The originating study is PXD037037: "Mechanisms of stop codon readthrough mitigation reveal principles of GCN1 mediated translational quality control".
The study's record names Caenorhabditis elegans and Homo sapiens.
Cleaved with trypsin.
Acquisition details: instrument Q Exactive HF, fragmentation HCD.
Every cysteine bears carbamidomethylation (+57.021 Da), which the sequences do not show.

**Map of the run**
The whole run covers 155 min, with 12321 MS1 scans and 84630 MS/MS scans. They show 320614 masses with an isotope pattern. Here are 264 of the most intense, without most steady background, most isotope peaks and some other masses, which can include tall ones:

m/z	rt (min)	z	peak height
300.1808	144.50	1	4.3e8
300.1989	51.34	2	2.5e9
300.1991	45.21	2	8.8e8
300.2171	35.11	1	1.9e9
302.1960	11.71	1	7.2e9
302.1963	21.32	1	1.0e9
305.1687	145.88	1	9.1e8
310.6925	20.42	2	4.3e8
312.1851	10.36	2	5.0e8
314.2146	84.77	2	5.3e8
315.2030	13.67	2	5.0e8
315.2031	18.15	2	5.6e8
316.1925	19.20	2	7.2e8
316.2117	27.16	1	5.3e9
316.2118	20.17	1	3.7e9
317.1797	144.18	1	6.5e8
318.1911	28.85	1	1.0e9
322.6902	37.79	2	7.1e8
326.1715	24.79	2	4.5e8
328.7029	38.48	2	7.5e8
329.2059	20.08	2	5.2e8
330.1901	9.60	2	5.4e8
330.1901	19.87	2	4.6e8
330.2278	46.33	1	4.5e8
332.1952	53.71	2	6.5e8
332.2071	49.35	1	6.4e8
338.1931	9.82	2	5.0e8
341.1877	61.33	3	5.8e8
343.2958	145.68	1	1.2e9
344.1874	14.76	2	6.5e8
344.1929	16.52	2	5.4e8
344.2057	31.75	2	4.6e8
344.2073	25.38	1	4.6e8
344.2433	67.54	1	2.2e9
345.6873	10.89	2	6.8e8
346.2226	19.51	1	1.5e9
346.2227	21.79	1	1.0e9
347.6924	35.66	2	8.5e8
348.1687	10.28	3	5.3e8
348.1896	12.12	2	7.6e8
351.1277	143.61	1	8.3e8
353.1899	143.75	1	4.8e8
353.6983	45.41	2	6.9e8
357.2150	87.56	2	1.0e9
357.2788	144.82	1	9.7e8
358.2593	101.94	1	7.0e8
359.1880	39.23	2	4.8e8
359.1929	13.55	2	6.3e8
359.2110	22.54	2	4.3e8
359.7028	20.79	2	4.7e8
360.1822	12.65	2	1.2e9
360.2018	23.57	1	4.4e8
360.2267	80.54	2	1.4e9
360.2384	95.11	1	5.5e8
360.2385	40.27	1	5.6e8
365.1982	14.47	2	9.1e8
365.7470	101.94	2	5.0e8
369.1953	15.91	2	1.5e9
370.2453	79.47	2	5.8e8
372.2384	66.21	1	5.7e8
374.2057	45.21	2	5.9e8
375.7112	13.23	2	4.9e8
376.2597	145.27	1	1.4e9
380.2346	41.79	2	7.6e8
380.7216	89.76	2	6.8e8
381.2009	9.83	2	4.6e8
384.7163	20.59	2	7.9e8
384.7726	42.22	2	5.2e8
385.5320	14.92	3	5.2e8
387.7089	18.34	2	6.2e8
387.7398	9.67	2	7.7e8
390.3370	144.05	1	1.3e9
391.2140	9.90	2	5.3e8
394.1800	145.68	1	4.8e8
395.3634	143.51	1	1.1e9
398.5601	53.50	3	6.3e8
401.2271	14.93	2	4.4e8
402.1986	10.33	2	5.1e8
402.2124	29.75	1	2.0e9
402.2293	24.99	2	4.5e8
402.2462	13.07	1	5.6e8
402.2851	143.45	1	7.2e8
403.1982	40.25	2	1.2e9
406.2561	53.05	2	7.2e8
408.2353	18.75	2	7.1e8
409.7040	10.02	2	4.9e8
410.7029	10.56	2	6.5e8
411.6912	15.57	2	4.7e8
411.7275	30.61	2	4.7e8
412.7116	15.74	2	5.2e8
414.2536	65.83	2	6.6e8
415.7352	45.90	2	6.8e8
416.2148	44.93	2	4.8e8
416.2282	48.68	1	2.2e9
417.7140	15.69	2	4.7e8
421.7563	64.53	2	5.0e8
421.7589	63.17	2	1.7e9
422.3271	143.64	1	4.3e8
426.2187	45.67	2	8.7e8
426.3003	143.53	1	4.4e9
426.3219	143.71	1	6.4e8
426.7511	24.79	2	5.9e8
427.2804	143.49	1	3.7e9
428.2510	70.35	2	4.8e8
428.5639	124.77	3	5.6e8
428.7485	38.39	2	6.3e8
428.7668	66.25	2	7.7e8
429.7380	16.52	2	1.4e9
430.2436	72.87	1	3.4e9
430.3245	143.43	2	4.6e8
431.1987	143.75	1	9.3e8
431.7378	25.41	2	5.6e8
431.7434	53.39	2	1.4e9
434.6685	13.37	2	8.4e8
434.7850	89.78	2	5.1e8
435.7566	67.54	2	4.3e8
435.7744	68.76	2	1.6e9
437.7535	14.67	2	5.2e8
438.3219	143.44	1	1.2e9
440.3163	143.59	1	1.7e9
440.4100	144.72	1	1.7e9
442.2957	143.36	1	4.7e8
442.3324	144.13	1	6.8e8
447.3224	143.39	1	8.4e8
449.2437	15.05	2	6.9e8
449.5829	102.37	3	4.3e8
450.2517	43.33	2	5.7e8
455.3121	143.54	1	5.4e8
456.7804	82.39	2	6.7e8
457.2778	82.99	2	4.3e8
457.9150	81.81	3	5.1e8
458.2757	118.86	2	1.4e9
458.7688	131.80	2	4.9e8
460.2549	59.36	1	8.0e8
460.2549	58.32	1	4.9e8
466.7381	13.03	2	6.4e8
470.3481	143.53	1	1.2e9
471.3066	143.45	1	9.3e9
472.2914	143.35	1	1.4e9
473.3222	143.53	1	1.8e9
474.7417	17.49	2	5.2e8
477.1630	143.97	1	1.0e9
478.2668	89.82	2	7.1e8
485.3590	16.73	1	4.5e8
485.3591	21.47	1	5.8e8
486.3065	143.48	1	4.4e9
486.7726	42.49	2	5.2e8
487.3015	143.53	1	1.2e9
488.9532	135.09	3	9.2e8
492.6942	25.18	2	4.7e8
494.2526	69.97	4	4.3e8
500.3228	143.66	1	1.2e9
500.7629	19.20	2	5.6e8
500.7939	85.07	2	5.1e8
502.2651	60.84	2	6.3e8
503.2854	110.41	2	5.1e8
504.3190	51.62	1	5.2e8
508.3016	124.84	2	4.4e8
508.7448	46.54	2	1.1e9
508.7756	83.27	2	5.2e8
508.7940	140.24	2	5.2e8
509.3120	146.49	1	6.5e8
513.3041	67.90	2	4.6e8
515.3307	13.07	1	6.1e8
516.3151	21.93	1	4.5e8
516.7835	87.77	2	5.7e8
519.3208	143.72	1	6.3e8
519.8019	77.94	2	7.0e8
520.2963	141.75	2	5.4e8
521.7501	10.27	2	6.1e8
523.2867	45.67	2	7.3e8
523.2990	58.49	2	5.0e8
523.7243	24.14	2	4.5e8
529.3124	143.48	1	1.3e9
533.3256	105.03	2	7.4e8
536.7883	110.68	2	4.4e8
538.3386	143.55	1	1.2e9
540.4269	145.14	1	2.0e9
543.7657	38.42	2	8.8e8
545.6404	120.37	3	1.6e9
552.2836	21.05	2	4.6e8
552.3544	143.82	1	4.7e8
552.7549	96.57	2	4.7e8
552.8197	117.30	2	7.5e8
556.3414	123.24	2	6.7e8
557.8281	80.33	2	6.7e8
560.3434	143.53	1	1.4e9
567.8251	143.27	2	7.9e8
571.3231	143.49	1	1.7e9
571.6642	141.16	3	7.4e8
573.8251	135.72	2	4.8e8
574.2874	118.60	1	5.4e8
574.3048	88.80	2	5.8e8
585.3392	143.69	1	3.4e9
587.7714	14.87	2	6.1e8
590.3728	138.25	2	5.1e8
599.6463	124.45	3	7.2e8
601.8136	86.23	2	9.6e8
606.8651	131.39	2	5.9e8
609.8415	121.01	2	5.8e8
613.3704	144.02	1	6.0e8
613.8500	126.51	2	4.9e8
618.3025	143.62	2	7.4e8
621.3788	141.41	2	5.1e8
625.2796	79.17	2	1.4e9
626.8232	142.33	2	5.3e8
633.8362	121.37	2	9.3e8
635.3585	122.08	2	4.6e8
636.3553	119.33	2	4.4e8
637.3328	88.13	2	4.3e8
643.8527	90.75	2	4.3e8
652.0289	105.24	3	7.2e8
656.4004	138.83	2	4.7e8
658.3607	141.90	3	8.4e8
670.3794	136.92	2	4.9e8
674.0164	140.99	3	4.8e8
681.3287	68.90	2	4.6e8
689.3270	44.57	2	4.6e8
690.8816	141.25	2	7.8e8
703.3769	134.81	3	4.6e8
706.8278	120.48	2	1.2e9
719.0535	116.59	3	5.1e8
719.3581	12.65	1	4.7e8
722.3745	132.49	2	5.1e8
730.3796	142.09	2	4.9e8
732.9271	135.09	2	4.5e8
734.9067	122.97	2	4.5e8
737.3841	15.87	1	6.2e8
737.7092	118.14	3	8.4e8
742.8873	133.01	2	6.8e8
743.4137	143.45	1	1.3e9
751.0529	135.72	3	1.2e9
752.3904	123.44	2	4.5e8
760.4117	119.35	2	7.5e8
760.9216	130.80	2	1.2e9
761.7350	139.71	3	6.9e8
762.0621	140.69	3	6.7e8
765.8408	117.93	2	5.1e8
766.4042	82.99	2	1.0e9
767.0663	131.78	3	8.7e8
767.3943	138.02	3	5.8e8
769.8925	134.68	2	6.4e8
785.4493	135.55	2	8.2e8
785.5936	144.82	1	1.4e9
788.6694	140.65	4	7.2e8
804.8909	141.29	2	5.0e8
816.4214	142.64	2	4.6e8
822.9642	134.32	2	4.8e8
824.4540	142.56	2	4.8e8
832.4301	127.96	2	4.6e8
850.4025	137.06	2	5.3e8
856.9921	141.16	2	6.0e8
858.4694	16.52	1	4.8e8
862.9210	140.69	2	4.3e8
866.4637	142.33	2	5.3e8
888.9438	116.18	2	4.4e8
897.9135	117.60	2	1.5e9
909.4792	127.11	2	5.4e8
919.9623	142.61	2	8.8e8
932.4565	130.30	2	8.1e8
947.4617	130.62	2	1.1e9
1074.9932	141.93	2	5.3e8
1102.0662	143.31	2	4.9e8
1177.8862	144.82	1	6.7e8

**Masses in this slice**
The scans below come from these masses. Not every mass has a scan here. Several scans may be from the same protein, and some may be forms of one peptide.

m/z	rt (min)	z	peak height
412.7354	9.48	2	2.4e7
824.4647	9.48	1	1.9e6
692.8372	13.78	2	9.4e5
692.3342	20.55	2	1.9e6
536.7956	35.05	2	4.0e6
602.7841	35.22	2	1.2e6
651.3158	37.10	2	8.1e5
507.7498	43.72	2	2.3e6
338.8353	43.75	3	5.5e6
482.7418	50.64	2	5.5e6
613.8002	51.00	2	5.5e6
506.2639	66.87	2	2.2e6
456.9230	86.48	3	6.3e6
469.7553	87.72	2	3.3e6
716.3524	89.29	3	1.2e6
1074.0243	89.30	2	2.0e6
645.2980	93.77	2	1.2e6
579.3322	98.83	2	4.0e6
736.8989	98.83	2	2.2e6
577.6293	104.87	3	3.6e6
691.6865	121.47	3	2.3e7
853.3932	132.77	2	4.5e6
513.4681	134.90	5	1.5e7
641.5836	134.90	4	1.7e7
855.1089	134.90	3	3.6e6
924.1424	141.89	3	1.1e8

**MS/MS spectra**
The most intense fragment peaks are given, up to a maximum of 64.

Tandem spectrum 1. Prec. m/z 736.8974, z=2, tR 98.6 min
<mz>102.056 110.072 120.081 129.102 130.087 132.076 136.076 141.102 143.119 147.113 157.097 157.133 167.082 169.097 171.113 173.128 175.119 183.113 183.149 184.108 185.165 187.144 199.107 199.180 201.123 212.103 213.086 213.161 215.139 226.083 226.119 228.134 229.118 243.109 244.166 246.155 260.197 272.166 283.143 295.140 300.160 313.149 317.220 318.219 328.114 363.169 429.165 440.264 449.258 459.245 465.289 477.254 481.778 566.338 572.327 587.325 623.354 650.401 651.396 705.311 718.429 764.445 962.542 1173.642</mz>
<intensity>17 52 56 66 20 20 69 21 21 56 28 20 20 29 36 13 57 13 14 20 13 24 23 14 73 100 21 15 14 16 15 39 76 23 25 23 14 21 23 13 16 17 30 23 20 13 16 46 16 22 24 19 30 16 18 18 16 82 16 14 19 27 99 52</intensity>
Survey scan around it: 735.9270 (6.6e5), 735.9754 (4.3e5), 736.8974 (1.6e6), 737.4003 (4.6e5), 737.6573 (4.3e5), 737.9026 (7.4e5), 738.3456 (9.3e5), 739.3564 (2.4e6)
Proposed peptides: {"DLAPNPTNPLPAPR": "very high"}
From: Structural maintenance of chromosomes protein 4 (smc-4, Q20060)
Assigned peaks: 175.119 = y1, 201.123 = a2, 229.118 = b2, 272.166 = a3, 283.143 = APN internal, 295.140 = NPT-H2O internal, 300.160 = b3, 313.149 = NPT internal, 440.264 = y4, 481.778 = y9++, 587.325 = y11++, 650.401 = y6, 764.445 = y7, 962.542 = y9, 1173.642 = y11

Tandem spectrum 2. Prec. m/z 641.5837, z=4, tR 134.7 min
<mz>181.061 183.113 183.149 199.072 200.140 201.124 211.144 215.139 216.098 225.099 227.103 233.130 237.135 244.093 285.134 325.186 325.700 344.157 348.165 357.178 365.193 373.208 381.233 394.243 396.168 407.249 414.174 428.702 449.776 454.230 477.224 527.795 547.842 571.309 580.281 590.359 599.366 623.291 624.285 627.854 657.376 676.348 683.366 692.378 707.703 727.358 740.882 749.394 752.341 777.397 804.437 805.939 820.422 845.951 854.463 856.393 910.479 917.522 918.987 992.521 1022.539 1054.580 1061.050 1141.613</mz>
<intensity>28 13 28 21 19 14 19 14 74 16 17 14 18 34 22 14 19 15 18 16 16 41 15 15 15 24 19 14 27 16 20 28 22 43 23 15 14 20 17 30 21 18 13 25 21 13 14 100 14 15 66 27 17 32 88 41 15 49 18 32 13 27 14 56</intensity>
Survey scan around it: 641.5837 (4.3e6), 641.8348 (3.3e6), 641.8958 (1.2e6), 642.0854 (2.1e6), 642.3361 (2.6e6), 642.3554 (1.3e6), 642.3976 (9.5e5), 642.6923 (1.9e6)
Proposed peptides: {"SQQVHFEPLNEISHIFRQPEK": "very high"}
From: Dolichyl-diphosphooligosaccharide--protein glycosyltransferase subunit 2 (ostd-1, P91390)
Assigned peaks: 183.113 = IS-H2O internal, 183.149 = PL-CO internal, 199.072 = b2-NH3, 201.124 = IS internal, 211.144 = PL internal, 216.098 = b2, 225.099 = SH internal, 227.103 = EP internal, 237.135 = VH internal, 244.093 = NE internal, 285.134 = HF internal, 325.186 = PLN internal, 344.157 = b3, 357.178 = LNE internal, 365.193 = QVH internal, 373.208 = y3, 428.702 = b7++, 454.230 = EPLN internal, 477.224 = b8++, 527.795 = y8++, 571.309 = y9++, 580.281 = b5, 627.854 = y10++, 657.376 = y5, 683.366 = y11-H2O++, 692.378 = y11++, 707.703 = y17+++, 727.358 = b6, 740.882 = y12-NH3++, 749.394 = y12++, 804.437 = y6, 805.939 = y13++, 845.951 = y14-NH3++, 854.463 = y14++, 856.393 = b7, 910.479 = y15-NH3++, 917.522 = y7, 918.987 = y15++, 992.521 = y16++, 1054.580 = y8, 1061.050 = y17++, 1141.613 = y9

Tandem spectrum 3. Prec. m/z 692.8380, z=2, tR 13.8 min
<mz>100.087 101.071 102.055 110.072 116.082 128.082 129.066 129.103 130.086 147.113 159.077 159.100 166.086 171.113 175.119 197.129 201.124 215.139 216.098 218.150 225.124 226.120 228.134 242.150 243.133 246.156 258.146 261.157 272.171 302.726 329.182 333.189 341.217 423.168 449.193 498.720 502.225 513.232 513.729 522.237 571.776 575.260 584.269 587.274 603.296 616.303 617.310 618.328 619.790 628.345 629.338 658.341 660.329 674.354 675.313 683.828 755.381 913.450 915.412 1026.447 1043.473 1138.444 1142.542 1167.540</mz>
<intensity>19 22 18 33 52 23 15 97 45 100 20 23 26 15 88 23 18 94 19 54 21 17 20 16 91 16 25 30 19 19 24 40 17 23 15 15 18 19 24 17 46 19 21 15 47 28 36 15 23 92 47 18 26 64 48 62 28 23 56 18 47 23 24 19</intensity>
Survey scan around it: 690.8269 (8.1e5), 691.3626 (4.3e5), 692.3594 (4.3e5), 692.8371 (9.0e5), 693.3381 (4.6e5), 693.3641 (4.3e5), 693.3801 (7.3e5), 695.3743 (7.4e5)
Proposed peptides: {"ELVQCHRDEAK": "very high"}
From: Structural maintenance of chromosomes protein 4 (smc-4, Q20060)
Assigned peaks: 101.071 = immonium Q, 102.055 = a1, 110.072 = immonium H, 129.103 = y1-H2O, 130.086 = y1-NH3, 147.113 = y1, 201.124 = y2-NH3, 215.139 = a2, 218.150 = y2, 225.124 = b2-H2O, 228.134 = VQ internal, 243.133 = b2, 329.182 = y3-H2O, 341.217 = LVQ internal, 513.232 = y8-H2O++, 513.729 = y8-NH3++, 522.237 = y8++, 571.776 = y9++, 575.260 = b9-H2O++, 584.269 = b9++, 618.328 = y5, 619.790 = b10++, 683.828 = p-H2O++, 755.381 = y6, 915.412 = y7, 1026.447 = y8-NH3, 1043.473 = y8, 1142.542 = y9, 1167.540 = b9

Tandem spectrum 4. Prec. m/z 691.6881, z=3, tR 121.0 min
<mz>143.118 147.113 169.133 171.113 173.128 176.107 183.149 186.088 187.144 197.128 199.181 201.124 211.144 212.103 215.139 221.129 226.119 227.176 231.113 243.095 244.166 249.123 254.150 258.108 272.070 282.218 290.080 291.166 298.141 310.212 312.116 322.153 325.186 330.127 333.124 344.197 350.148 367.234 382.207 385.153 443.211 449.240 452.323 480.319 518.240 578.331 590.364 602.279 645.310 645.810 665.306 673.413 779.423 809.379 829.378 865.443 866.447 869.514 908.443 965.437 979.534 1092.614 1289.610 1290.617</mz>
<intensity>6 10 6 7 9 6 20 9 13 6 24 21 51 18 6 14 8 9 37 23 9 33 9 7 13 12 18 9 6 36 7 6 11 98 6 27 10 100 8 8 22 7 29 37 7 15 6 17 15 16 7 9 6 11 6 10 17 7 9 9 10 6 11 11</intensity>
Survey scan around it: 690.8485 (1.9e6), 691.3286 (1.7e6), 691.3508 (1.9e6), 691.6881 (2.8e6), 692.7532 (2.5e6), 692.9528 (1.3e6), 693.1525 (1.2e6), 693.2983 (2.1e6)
Proposed peptides: {"LLGQAEGLPQVHYFGPCGK with an M+2 precursor": "moderate"}
From: Casein kinase I gamma (csnk-1, Q8WQ99), if the peptide is right
Assigned peaks: 147.113 = y1, 199.181 = a2, 227.176 = b2, 231.113 = y4++, 518.240 = y5, 645.310 = y11++, 645.810 = y11++ isotope, 665.306 = y6, 965.437 = y8, 1289.610 = y11, 1290.617 = y11 isotope

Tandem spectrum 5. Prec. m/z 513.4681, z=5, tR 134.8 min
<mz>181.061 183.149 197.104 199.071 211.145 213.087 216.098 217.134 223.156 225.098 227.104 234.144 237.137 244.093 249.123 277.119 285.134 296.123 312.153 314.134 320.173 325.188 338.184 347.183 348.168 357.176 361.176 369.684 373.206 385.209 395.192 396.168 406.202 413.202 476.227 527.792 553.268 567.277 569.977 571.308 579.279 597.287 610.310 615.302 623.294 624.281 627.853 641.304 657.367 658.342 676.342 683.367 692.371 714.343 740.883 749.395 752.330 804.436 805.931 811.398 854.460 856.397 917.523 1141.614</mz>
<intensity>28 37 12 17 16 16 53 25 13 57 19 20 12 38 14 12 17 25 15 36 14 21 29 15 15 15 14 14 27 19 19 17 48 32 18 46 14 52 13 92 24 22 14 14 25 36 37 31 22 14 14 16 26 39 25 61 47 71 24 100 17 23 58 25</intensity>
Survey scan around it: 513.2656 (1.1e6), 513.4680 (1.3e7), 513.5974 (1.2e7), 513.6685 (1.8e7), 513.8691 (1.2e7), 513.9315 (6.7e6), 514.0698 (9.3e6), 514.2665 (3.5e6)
Same neutral mass as scan 2, in a different charge state and at about the same time. The peaks in common include scan 2's y8++, y9, y9++, y10++, y11++, y12++, y13++ and y14++.
Proposed peptides: {"SQQVHFEPLNEISHIFRQPEK": "very high"}
From: Dolichyl-diphosphooligosaccharide--protein glycosyltransferase subunit 2 (ostd-1, P91390)
Assigned peaks: 199.071 = b2-NH3, 216.098 = b2, 320.173 = ISH-H2O internal, 325.188 = PLN internal, 338.184 = ISH internal, 357.176 = LNE internal, 373.206 = y3, 527.792 = y8++, 569.977 = y14+++, 571.308 = y9++, 627.853 = y10++, 657.367 = y5, 683.367 = y11-H2O++, 692.371 = y11++, 740.883 = y12-NH3++, 749.395 = y12++, 804.436 = y6, 805.931 = y13++, 854.460 = y14++, 856.397 = b7, 917.523 = y7, 1141.614 = y9
Probably co-isolated: TTPDTVIPFGFESK (3+, m/z 513.60): 234.144 = y2, 567.277 = y5, 615.302 = b6, 714.343 = y6, 811.398 = y7

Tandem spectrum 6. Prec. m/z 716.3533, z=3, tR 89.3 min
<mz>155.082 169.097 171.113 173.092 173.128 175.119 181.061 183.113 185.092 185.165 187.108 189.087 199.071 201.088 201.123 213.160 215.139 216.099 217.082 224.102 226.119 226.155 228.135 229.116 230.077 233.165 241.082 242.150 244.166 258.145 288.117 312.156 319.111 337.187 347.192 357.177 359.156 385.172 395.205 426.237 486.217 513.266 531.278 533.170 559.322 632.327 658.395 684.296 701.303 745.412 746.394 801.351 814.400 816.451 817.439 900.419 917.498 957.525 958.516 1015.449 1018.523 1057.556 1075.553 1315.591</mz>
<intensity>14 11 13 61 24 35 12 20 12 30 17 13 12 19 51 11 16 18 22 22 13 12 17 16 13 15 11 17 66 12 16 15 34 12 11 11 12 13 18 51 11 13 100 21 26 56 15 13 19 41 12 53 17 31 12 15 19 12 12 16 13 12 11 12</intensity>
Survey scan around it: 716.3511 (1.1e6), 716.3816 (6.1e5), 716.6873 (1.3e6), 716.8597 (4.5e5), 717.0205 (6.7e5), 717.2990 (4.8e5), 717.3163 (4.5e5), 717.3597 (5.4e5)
Proposed peptides: {"ISEAADNIEEGTTAITPSAEK": "very high"}
From: TWiK family of potassium channels protein 18 (twk-18, Q18120)
Assigned peaks: 173.128 = a2, 183.113 = b2-H2O, 201.123 = b2, 258.145 = y2-H2O, 288.117 = SEA internal, 312.156 = b3-H2O, 347.192 = y3, 357.177 = NIE internal, 359.156 = SEAA internal, 385.172 = PSAE internal, 486.217 = NIEE internal, 513.266 = y5-H2O, 531.278 = y5, 632.327 = y6, 684.296 = b7-NH3, 701.303 = b7, 745.412 = y7, 814.400 = b8, 816.451 = y8, 917.498 = y9, 1018.523 = y10, 1057.556 = y11-H2O, 1075.553 = y11

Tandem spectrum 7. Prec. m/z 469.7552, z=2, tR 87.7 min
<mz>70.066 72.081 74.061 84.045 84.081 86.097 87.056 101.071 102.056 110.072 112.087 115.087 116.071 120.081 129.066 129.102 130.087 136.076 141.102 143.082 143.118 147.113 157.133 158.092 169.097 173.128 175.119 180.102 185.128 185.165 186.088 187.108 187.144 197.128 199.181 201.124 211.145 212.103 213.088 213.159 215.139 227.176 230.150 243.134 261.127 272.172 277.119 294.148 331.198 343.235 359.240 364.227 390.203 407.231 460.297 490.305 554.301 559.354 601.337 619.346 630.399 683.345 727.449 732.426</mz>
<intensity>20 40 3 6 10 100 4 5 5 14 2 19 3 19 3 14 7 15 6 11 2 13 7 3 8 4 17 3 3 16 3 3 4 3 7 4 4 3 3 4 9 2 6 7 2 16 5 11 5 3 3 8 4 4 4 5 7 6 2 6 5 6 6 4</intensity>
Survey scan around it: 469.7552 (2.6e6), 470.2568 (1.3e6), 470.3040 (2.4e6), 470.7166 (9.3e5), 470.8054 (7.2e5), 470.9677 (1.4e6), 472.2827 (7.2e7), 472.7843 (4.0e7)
Proposed peptides: {"AAIEFLM[+15.9949]K": "very high"}
From: Structural maintenance of chromosomes protein 4 (smc-4, Q20060)
Assigned peaks: 84.045 = immonium E-H2O, 84.081 = immonium K-NH3, 86.097 = immonium L/I, 102.056 = immonium E, 115.087 = a2, 120.081 = immonium F, 129.102 = y1-H2O, 130.087 = y1-NH3, 143.082 = b2, 147.113 = y1, 230.150 = y2-CH4SO, 277.119 = y2-NH3, 294.148 = y2, 343.235 = y3-CH4SO, 390.203 = y3-NH3, 407.231 = y3, 490.305 = y4-CH4SO, 554.301 = y4, 619.346 = y5-CH4SO, 683.345 = y5, 732.426 = y6-CH4SO

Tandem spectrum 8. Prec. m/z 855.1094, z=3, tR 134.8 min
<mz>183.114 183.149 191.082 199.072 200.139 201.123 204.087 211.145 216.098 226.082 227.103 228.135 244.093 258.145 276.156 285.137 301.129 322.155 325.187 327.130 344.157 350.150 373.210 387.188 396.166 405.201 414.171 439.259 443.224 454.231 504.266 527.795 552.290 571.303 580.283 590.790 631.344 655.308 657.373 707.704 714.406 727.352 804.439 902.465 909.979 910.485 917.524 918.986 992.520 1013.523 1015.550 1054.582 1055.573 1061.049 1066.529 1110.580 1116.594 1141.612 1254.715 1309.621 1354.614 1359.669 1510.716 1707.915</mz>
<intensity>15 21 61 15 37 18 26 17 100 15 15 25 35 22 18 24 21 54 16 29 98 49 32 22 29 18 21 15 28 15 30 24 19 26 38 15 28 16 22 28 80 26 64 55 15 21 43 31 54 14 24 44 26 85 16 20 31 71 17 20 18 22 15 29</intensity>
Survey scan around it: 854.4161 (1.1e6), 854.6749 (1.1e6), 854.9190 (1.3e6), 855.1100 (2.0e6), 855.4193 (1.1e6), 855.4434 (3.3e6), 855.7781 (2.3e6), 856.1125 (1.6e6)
Same neutral mass as scan 2, at another charge and at about the same time. Shared peaks include that scan's y7, y8, y8++, y9, y9++, y15++, y16++ and y17++.
Proposed peptides: {"SQQVHFEPLNEISHIFRQPEK": "very high"}
From: Dolichyl-diphosphooligosaccharide--protein glycosyltransferase subunit 2 (ostd-1, P91390)
Assigned peaks: 183.114 = IS-H2O internal, 183.149 = PL-CO internal, 199.072 = b2-NH3, 200.139 = QV-CO internal, 201.123 = IS internal, 211.145 = PL internal, 216.098 = b2, 226.082 = NE-H2O internal, 227.103 = EP internal, 228.135 = QV internal, 244.093 = NE internal, 258.145 = y2-H2O, 276.156 = y2, 285.137 = HF internal, 325.187 = PLN internal, 327.130 = b3-NH3, 344.157 = b3, 373.210 = y3, 443.224 = b4, 454.231 = EPLN internal, 527.795 = y8++, 552.290 = a5, 571.303 = y9++, 580.283 = b5, 590.790 = b10++, 655.308 = b11++, 657.373 = y5, 727.352 = b6, 804.439 = y6, 909.979 = y15-H2O++, 910.485 = y15-NH3++, 917.524 = y7, 918.986 = y15++, 992.520 = y16++, 1054.582 = y8, 1061.049 = y17++, 1066.529 = b9, 1110.580 = y18++, 1141.612 = y9, 1254.715 = y10, 1309.621 = b11, 1707.915 = y14

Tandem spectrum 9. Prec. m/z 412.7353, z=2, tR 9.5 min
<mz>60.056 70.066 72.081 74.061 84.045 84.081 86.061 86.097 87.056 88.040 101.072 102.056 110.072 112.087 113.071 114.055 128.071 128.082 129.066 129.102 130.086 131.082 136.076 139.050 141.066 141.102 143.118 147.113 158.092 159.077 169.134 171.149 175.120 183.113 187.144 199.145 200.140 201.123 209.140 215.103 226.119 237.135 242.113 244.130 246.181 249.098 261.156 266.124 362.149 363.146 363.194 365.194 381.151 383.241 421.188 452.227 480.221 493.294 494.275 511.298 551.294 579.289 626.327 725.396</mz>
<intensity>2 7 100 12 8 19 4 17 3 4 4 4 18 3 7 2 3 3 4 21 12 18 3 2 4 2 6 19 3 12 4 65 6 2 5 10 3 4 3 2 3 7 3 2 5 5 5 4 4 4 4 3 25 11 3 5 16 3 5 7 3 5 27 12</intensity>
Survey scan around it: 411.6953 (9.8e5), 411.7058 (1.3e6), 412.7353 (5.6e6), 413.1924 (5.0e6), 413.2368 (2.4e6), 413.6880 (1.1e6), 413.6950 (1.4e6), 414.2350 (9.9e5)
Proposed peptides: {"VVDQHVK": "very high"}
From: Calpain clp-4 (clp-4, Q8IAA9)
Assigned peaks: 72.081 = immonium V, 84.045 = immonium Q-NH3, 84.081 = immonium K-NH3, 88.040 = immonium D, 101.072 = immonium Q, 110.072 = immonium H, 129.102 = y1-H2O, 130.086 = y1-NH3, 147.113 = y1, 171.149 = a2, 199.145 = b2, 209.140 = HV-CO internal, 215.103 = VD internal, 237.135 = HV internal, 246.181 = y2, 266.124 = QH internal, 365.194 = QHV internal, 381.151 = DQH internal, 383.241 = y3, 480.221 = VDQH internal, 494.275 = y4-NH3, 511.298 = y4, 551.294 = a5, 579.289 = b5, 626.327 = y5, 725.396 = y6

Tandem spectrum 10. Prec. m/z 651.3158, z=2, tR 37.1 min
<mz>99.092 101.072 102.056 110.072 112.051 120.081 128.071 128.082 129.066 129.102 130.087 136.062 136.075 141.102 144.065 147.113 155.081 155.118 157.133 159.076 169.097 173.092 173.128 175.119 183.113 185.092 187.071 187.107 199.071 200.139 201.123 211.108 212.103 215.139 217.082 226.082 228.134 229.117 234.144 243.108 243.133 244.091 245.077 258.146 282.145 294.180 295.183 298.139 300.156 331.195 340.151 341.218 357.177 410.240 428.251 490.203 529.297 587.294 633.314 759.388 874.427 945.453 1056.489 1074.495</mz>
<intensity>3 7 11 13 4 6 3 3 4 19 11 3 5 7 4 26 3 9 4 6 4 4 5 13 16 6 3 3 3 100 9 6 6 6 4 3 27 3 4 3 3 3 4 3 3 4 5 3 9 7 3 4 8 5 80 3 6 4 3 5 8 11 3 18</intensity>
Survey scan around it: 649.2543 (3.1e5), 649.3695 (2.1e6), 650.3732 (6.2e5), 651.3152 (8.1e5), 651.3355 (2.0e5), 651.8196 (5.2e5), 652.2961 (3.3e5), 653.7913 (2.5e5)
Proposed peptides: {"NIEADETTPPSK": "very high"}
From: Structural maintenance of chromosomes protein 4 (smc-4, Q20060)
Assigned peaks: 102.056 = immonium E, 129.102 = y1-H2O, 130.087 = y1-NH3, 147.113 = y1, 159.076 = AD-CO internal, 185.092 = PS internal, 187.071 = AD internal, 200.139 = a2, 211.108 = b2-NH3, 215.139 = IE-CO internal, 217.082 = DE-CO internal, 228.134 = b2, 234.144 = y2, 243.133 = IE internal, 245.077 = DE internal, 282.145 = PPS internal, 300.156 = TTP internal, 331.195 = y3, 340.151 = b3-NH3, 357.177 = b3, 410.240 = y4-H2O, 428.251 = y4, 529.297 = y5, 759.388 = y7, 945.453 = y9, 1056.489 = y10-H2O, 1074.495 = y10

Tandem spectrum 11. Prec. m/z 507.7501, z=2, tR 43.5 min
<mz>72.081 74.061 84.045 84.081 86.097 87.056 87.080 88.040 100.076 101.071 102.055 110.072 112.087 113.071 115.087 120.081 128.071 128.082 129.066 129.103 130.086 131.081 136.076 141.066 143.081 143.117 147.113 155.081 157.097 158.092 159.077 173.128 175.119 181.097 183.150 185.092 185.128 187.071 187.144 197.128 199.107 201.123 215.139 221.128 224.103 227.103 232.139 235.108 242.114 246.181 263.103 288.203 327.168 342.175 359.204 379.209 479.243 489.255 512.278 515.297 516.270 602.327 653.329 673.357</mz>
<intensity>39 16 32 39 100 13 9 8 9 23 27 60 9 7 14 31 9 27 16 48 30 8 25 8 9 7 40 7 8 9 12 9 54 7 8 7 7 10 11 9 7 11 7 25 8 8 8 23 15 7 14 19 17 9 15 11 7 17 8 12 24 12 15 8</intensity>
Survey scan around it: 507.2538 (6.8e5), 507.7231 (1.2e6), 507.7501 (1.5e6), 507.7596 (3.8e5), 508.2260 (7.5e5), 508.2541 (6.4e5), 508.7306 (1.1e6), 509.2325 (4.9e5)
Proposed peptides: {"DFVHHFGR": "very high"}
From: Calpain clp-4 (clp-4, Q8IAA9)
Assigned peaks: 72.081 = immonium V, 88.040 = a1, 110.072 = immonium H, 112.087 = immonium R-NH3, 120.081 = immonium F, 158.092 = y1-NH3, 175.119 = y1, 232.139 = y2, 235.108 = a2, 263.103 = b2, 327.168 = y5++, 379.209 = y3, 516.270 = y4, 653.329 = y5

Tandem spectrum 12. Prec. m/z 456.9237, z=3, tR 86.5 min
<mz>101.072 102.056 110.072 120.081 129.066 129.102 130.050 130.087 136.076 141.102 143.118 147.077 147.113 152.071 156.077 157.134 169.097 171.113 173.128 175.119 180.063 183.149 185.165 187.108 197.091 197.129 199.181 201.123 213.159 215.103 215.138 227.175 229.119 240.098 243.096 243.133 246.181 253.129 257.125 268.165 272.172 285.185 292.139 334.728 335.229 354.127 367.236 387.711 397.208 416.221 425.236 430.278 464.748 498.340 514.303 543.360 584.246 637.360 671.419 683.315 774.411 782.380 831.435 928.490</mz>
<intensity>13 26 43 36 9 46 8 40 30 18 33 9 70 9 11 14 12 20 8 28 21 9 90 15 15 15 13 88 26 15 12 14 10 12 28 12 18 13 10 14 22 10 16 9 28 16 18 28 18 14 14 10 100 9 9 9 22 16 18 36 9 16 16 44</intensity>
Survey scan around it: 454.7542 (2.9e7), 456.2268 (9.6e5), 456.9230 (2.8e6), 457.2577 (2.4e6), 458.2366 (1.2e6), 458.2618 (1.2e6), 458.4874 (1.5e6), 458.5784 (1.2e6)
Proposed peptides: {"IVDIPGHYEVVK": "very high"}
From: Structural maintenance of chromosomes protein 4 (smc-4, Q20060)
Assigned peaks: 102.056 = immonium E, 110.072 = immonium H, 129.102 = y1-H2O, 130.087 = y1-NH3, 136.076 = immonium Y, 147.113 = y1, 173.128 = y3++, 185.165 = a2, 213.159 = b2, 246.181 = y2, 268.165 = IPG internal, 292.139 = PGH internal, 387.711 = y6++, 416.221 = y7++, 425.236 = VDIP internal, 464.748 = y8++, 584.246 = PGHYE internal, 637.360 = y5, 683.315 = PGHYEV internal, 774.411 = y6, 831.435 = y7, 928.490 = y8

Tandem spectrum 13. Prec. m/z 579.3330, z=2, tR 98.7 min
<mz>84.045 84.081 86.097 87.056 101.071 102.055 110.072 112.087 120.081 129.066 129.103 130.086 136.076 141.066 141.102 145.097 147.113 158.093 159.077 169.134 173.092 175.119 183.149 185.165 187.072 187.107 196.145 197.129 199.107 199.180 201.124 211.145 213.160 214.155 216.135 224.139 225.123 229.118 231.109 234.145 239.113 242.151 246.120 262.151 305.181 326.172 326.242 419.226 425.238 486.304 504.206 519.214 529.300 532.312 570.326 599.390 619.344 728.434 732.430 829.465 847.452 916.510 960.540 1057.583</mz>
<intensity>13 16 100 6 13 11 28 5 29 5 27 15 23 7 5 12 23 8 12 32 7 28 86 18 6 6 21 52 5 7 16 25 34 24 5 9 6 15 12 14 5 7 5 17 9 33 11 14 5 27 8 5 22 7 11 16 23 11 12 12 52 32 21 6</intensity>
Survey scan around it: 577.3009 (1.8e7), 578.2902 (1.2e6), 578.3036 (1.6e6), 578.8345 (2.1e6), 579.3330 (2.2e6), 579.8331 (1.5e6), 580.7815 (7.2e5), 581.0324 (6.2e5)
Proposed peptides: {"QLSTELPTLR": "high"}
From: Structural maintenance of chromosomes protein 4 (smc-4, Q20060)
Assigned peaks: 84.045 = immonium E-H2O, 86.097 = immonium L/I, 101.071 = a1, 102.055 = immonium E, 112.087 = immonium R-NH3, 158.093 = y1-NH3, 175.119 = y1, 214.155 = a2, 224.139 = b2-H2O, 225.123 = b2-NH3, 242.151 = b2, 486.304 = y4, 570.326 = p-H2O++, 599.390 = y5, 728.434 = y6, 916.510 = y8
Probably co-isolated: VPIDISLNASK (2+, m/z 578.83): 147.113 = y1, 197.129 = b2, 234.145 = y2, 305.181 = y3, 419.226 = y4, 425.238 = b4, 532.312 = y5, 619.344 = y6, 732.430 = y7, 847.452 = y8, 960.540 = y9

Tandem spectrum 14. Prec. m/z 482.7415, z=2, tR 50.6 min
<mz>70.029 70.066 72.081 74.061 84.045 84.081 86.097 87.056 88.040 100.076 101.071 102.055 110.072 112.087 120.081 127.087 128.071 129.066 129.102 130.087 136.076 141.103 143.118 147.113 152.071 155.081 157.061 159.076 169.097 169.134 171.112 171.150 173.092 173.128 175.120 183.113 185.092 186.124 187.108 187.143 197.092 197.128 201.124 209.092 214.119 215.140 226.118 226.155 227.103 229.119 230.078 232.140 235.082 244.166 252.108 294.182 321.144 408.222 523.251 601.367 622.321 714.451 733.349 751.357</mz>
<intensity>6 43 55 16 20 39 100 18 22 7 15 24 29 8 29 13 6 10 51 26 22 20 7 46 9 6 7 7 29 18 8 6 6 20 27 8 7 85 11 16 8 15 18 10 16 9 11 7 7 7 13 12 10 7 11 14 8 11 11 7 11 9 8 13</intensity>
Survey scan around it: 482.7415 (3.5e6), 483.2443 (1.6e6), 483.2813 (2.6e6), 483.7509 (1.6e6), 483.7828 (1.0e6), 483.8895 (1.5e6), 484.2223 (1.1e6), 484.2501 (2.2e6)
Proposed peptides: {"NVEVDNFK": "very high"}
From: Structural maintenance of chromosomes protein 4 (smc-4, Q20060)
Assigned peaks: 72.081 = immonium V, 84.045 = immonium E-H2O, 84.081 = immonium K-NH3, 87.056 = a1, 88.040 = immonium D, 102.055 = immonium E, 120.081 = immonium F, 129.102 = y1-H2O, 130.087 = y1-NH3, 147.113 = y1, 186.124 = a2, 197.092 = b2-NH3, 214.119 = b2, 294.182 = y2, 408.222 = y3, 523.251 = y4, 622.321 = y5, 733.349 = y6-H2O, 751.357 = y6

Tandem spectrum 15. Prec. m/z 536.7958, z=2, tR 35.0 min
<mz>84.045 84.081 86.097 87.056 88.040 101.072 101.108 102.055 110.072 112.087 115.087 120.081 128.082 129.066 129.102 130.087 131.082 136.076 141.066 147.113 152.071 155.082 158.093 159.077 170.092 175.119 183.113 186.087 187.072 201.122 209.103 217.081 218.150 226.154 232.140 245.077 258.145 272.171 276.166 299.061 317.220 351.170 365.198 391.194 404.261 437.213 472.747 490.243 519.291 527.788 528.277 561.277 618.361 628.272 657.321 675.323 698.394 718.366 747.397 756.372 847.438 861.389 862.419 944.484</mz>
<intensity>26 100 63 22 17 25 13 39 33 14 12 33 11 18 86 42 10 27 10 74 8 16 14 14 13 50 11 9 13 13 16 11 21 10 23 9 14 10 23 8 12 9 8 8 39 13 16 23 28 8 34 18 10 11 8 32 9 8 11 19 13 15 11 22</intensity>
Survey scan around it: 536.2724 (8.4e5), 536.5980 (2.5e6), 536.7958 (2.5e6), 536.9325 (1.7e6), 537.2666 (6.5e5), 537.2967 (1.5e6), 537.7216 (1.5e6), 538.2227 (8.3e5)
Proposed peptides: {"KPGMGVADVAK": "very high"}
From: HMG box domain-containing protein (hmg-1.1, G5EFV4)
Assigned peaks: 84.081 = immonium K-NH3, 88.040 = immonium D, 101.108 = a1, 129.102 = y1-H2O, 130.087 = y1-NH3, 147.113 = y1, 201.122 = y2-NH3, 218.150 = y2, 226.154 = b2, 317.220 = y3, 472.747 = y10++, 527.788 = p-H2O++, 528.277 = p-NH3++, 756.372 = b8, 847.438 = y9, 944.484 = y10

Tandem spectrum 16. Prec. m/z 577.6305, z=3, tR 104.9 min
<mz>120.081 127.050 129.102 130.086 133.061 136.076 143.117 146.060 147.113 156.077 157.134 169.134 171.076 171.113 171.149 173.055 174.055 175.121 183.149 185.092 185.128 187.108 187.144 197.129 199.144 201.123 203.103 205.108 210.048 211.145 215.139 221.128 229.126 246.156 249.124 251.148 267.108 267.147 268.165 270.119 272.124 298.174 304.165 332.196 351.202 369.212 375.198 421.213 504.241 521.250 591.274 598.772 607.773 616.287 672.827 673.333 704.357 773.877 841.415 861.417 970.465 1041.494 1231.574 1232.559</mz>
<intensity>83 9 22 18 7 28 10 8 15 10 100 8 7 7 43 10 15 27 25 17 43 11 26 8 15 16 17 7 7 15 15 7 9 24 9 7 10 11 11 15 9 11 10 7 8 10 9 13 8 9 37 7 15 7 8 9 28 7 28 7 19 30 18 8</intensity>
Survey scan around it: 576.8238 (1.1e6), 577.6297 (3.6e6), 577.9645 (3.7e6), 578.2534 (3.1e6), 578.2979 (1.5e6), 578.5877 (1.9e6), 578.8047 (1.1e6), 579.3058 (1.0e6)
Proposed peptides: not identified

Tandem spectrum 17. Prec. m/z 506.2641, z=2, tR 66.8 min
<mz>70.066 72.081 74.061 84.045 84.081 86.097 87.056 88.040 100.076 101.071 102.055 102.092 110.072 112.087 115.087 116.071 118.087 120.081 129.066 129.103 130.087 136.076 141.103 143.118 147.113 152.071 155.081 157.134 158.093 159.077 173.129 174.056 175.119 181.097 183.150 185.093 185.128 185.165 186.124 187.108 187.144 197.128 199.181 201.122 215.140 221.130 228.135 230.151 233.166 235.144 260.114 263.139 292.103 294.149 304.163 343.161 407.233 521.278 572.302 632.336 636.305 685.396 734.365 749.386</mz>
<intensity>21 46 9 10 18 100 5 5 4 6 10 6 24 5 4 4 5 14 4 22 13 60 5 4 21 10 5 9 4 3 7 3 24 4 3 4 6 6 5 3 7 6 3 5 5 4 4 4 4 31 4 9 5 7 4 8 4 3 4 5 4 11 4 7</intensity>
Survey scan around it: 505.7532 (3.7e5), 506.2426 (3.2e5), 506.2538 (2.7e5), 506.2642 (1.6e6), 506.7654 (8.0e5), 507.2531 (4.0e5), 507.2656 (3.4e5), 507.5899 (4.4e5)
Proposed peptides: {"VYLDNLM[+15.9949]K": "very high"}
From: Calpain clp-4 (clp-4, Q8IAA9)
Assigned peaks: 72.081 = immonium V, 84.081 = immonium K-NH3, 86.097 = immonium L/I, 87.056 = immonium N, 88.040 = immonium D, 129.103 = y1-H2O, 130.087 = y1-NH3, 136.076 = immonium Y, 147.113 = y1, 228.135 = NL internal, 230.151 = y2-CH4SO, 235.144 = a2, 263.139 = b2, 294.149 = y2, 343.161 = LDN internal, 407.233 = y3, 521.278 = y4, 572.302 = y5-CH4SO, 636.305 = y5, 749.386 = y6

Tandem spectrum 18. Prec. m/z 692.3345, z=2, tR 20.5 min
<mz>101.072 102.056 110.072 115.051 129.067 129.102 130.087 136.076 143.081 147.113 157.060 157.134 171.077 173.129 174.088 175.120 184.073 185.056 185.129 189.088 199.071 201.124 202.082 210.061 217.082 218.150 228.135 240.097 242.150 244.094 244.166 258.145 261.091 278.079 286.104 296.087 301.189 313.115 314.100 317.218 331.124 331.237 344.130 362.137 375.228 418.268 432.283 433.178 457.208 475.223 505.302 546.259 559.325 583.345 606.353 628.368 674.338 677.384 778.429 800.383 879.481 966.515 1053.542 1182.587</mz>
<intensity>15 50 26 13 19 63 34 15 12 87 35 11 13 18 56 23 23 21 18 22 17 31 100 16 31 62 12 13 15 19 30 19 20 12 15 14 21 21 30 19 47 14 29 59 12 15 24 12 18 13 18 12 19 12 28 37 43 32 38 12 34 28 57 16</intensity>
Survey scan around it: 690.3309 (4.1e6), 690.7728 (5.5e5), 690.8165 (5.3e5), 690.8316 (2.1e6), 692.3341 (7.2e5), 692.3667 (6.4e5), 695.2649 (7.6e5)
Proposed peptides: {"NSESSTTATSTVAK": "very high"}
From: Fanconi anemia group I protein (CELE_D2030.3, P90790)
Assigned peaks: 102.056 = immonium E, 129.102 = y1-H2O, 130.087 = y1-NH3, 147.113 = y1, 171.077 = ST-H2O internal, 174.088 = a2, 184.073 = b2-H2O, 185.056 = b2-NH3, 189.088 = ST internal, 199.071 = SE-H2O internal, 201.124 = y2-NH3, 202.082 = b2, 217.082 = SE internal, 218.150 = y2, 313.115 = b3-H2O, 314.100 = b3-NH3, 317.218 = y3, 331.124 = b3, 418.268 = y4, 505.302 = y5, 606.353 = y6, 677.384 = y7, 778.429 = y8, 879.481 = y9, 966.515 = y10, 1053.542 = y11, 1182.587 = y12

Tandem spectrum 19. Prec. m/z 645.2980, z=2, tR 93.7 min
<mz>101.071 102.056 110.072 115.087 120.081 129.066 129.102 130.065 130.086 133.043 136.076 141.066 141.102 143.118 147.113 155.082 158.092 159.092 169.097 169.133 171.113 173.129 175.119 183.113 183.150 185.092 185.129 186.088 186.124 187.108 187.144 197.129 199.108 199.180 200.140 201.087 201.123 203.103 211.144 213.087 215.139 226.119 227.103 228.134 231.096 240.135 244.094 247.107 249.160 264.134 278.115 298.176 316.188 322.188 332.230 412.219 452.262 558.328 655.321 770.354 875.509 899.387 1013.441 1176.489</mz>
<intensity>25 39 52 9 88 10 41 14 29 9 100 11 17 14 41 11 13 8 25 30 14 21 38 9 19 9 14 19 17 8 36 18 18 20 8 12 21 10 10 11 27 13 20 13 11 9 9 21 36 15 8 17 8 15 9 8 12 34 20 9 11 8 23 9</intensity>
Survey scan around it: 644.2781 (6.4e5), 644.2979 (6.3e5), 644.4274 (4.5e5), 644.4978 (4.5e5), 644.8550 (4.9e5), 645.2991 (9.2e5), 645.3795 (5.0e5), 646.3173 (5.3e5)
Proposed peptides: {"IYNEDGFEFR": "very high"}
From: SNU (Yeast Small NUclear ribonucleoprotein associated) homolog (snu-66, O01524)
Assigned peaks: 102.056 = immonium E, 120.081 = immonium F, 136.076 = immonium Y, 158.092 = y1-NH3, 175.119 = y1, 249.160 = a2, 322.188 = y2, 655.321 = y5, 770.354 = y6, 899.387 = y7, 1013.441 = y8, 1176.489 = y9

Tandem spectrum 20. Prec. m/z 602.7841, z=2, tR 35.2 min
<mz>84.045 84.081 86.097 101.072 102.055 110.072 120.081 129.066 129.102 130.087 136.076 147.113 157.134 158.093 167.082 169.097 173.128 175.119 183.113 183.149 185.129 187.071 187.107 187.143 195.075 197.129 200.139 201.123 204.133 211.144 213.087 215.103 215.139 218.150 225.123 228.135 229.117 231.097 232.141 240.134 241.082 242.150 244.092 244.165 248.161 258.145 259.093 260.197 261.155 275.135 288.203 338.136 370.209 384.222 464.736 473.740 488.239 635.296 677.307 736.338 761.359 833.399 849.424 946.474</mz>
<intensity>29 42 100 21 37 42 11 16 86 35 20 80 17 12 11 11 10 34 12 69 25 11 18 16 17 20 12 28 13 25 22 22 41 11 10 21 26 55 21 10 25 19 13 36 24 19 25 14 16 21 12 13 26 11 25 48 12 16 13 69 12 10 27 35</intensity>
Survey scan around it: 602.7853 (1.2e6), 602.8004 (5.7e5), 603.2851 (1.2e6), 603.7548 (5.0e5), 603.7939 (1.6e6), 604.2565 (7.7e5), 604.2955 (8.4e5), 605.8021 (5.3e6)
Proposed peptides: {"EEPLTEEETK": "very high"}
From: Transcriptional repressor NF-X1 homolog (nfx-1, Q18034)
Assigned peaks: 84.045 = immonium E-H2O, 84.081 = immonium K-NH3, 86.097 = immonium L/I, 102.055 = a1, 129.102 = y1-H2O, 130.087 = y1-NH3, 147.113 = y1, 231.097 = a2, 241.082 = b2-H2O, 248.161 = y2, 259.093 = b2, 338.136 = b3-H2O, 464.736 = y8-H2O++, 473.740 = y8++, 488.239 = y4-H2O, 736.338 = y6, 849.424 = y7, 946.474 = y8

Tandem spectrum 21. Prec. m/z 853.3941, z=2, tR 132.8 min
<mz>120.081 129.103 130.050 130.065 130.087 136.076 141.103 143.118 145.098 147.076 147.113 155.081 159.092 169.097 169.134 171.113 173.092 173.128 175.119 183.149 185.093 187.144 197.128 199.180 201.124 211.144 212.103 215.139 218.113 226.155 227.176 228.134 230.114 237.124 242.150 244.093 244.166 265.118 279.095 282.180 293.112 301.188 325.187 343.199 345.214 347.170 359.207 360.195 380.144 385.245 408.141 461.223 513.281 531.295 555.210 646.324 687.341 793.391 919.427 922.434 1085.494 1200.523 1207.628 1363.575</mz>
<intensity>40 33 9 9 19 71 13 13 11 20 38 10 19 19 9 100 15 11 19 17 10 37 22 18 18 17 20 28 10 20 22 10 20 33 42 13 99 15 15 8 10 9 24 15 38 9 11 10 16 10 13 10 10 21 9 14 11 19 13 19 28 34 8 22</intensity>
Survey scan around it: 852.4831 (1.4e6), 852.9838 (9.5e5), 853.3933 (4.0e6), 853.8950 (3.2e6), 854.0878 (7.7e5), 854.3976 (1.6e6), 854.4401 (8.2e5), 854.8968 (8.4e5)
Proposed peptides: {"LGATYDYEFDWTPK": "very high"}
From: Casein kinase I gamma (csnk-1, Q8WQ99)
Assigned peaks: 120.081 = immonium F, 129.103 = y1-H2O, 130.087 = y1-NH3, 136.076 = immonium Y, 143.118 = a2, 145.098 = AT-CO internal, 147.113 = y1, 155.081 = AT-H2O internal, 159.092 = immonium W, 171.113 = b2, 173.092 = AT internal, 212.103 = GAT-H2O internal, 226.155 = y2-H2O, 230.114 = GAT internal, 237.124 = TY-CO internal, 242.150 = b3, 244.166 = y2, 265.118 = TY internal, 293.112 = YE internal, 325.187 = b4-H2O, 343.199 = b4, 345.214 = y3, 380.144 = TYD internal, 408.141 = DYE internal, 513.281 = y4-H2O, 531.295 = y4, 555.210 = DYEF internal, 646.324 = y5, 793.391 = y6, 922.434 = y7, 1085.494 = y8, 1200.523 = y9, 1363.575 = y10

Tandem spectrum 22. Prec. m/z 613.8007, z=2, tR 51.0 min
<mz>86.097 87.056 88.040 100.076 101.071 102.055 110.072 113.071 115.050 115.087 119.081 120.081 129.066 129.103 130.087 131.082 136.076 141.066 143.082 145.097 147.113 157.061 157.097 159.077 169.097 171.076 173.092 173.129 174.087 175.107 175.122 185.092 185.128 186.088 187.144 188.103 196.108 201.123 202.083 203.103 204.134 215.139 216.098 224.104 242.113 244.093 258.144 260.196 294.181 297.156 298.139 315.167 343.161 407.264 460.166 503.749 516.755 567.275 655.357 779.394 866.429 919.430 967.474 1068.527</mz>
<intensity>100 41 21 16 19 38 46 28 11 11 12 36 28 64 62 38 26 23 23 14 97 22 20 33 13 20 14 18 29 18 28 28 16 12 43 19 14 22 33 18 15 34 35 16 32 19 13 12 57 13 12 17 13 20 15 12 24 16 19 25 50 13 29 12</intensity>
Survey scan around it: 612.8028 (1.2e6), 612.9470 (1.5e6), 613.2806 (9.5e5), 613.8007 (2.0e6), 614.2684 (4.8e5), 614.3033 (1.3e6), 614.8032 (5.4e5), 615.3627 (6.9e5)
Proposed peptides: {"GTTTSNEEIFK": "very high"}
From: Pre-mRNA-splicing factor SLU7 (sluh-7, Q21278)
Assigned peaks: 86.097 = immonium L/I, 87.056 = immonium N, 102.055 = immonium E, 120.081 = immonium F, 129.103 = y1-H2O, 130.087 = y1-NH3, 131.082 = a2, 141.066 = b2-H2O, 147.113 = y1, 159.077 = b2, 242.113 = b3-H2O, 294.181 = y2, 343.161 = b4-H2O, 407.264 = y3, 460.166 = SNEE internal, 779.394 = y6, 866.429 = y7, 967.474 = y8, 1068.527 = y9

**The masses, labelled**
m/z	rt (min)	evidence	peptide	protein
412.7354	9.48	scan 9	VVDQHVK	clp-4
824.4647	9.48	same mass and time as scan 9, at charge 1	VVDQHVK	clp-4
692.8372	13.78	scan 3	ELVQCHRDEAK	smc-4
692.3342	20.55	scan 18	NSESSTTATSTVAK	Fanconi anemia group I protein (P90790)
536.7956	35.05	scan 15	KPGMGVADVAK	hmg-1.1
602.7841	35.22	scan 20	EEPLTEEETK	nfx-1
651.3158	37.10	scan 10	NIEADETTPPSK	smc-4
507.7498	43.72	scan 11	DFVHHFGR	clp-4
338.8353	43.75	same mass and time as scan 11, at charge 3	DFVHHFGR	clp-4
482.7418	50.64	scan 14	NVEVDNFK	smc-4
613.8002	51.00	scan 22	GTTTSNEEIFK	sluh-7
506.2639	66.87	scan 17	VYLDNLM[+15.9949]K	clp-4
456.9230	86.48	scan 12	IVDIPGHYEVVK	smc-4
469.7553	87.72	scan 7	AAIEFLM[+15.9949]K	smc-4
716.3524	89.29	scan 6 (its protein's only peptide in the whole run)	ISEAADNIEEGTTAITPSAEK	twk-18 (rests on one peptide)
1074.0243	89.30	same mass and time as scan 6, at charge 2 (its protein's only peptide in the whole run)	ISEAADNIEEGTTAITPSAEK	twk-18 (rests on one peptide)
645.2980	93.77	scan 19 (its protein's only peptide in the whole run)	IYNEDGFEFR	snu-66 (rests on one peptide)
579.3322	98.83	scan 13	QLSTELPTLR	smc-4
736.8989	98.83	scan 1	DLAPNPTNPLPAPR	smc-4
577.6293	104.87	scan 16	unassigned	-
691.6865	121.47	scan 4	LLGQAEGLPQVHYFGPCGK with an M+2 precursor (uncertain)	csnk-1, if the peptide is right
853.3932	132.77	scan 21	LGATYDYEFDWTPK	csnk-1
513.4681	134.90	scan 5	SQQVHFEPLNEISHIFRQPEK	ostd-1
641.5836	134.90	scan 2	SQQVHFEPLNEISHIFRQPEK	ostd-1
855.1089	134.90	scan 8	SQQVHFEPLNEISHIFRQPEK	ostd-1
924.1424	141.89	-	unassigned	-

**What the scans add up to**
- Scans 1, 3, 7, 10, 12, 13 and 14: 7 peptides of Structural maintenance of chromosomes protein 4 (smc-4, Q20060). These scans cover residues 94-101, 174-185, 310-317, 563-572, 687-700, 910-920 and 1503-1514 of its 1549 residues.
- Scans 9, 11 and 17: 3 peptides of Calpain clp-4 (clp-4, Q8IAA9). These scans cover residues 101-115 and 148-155 of its 716 residues.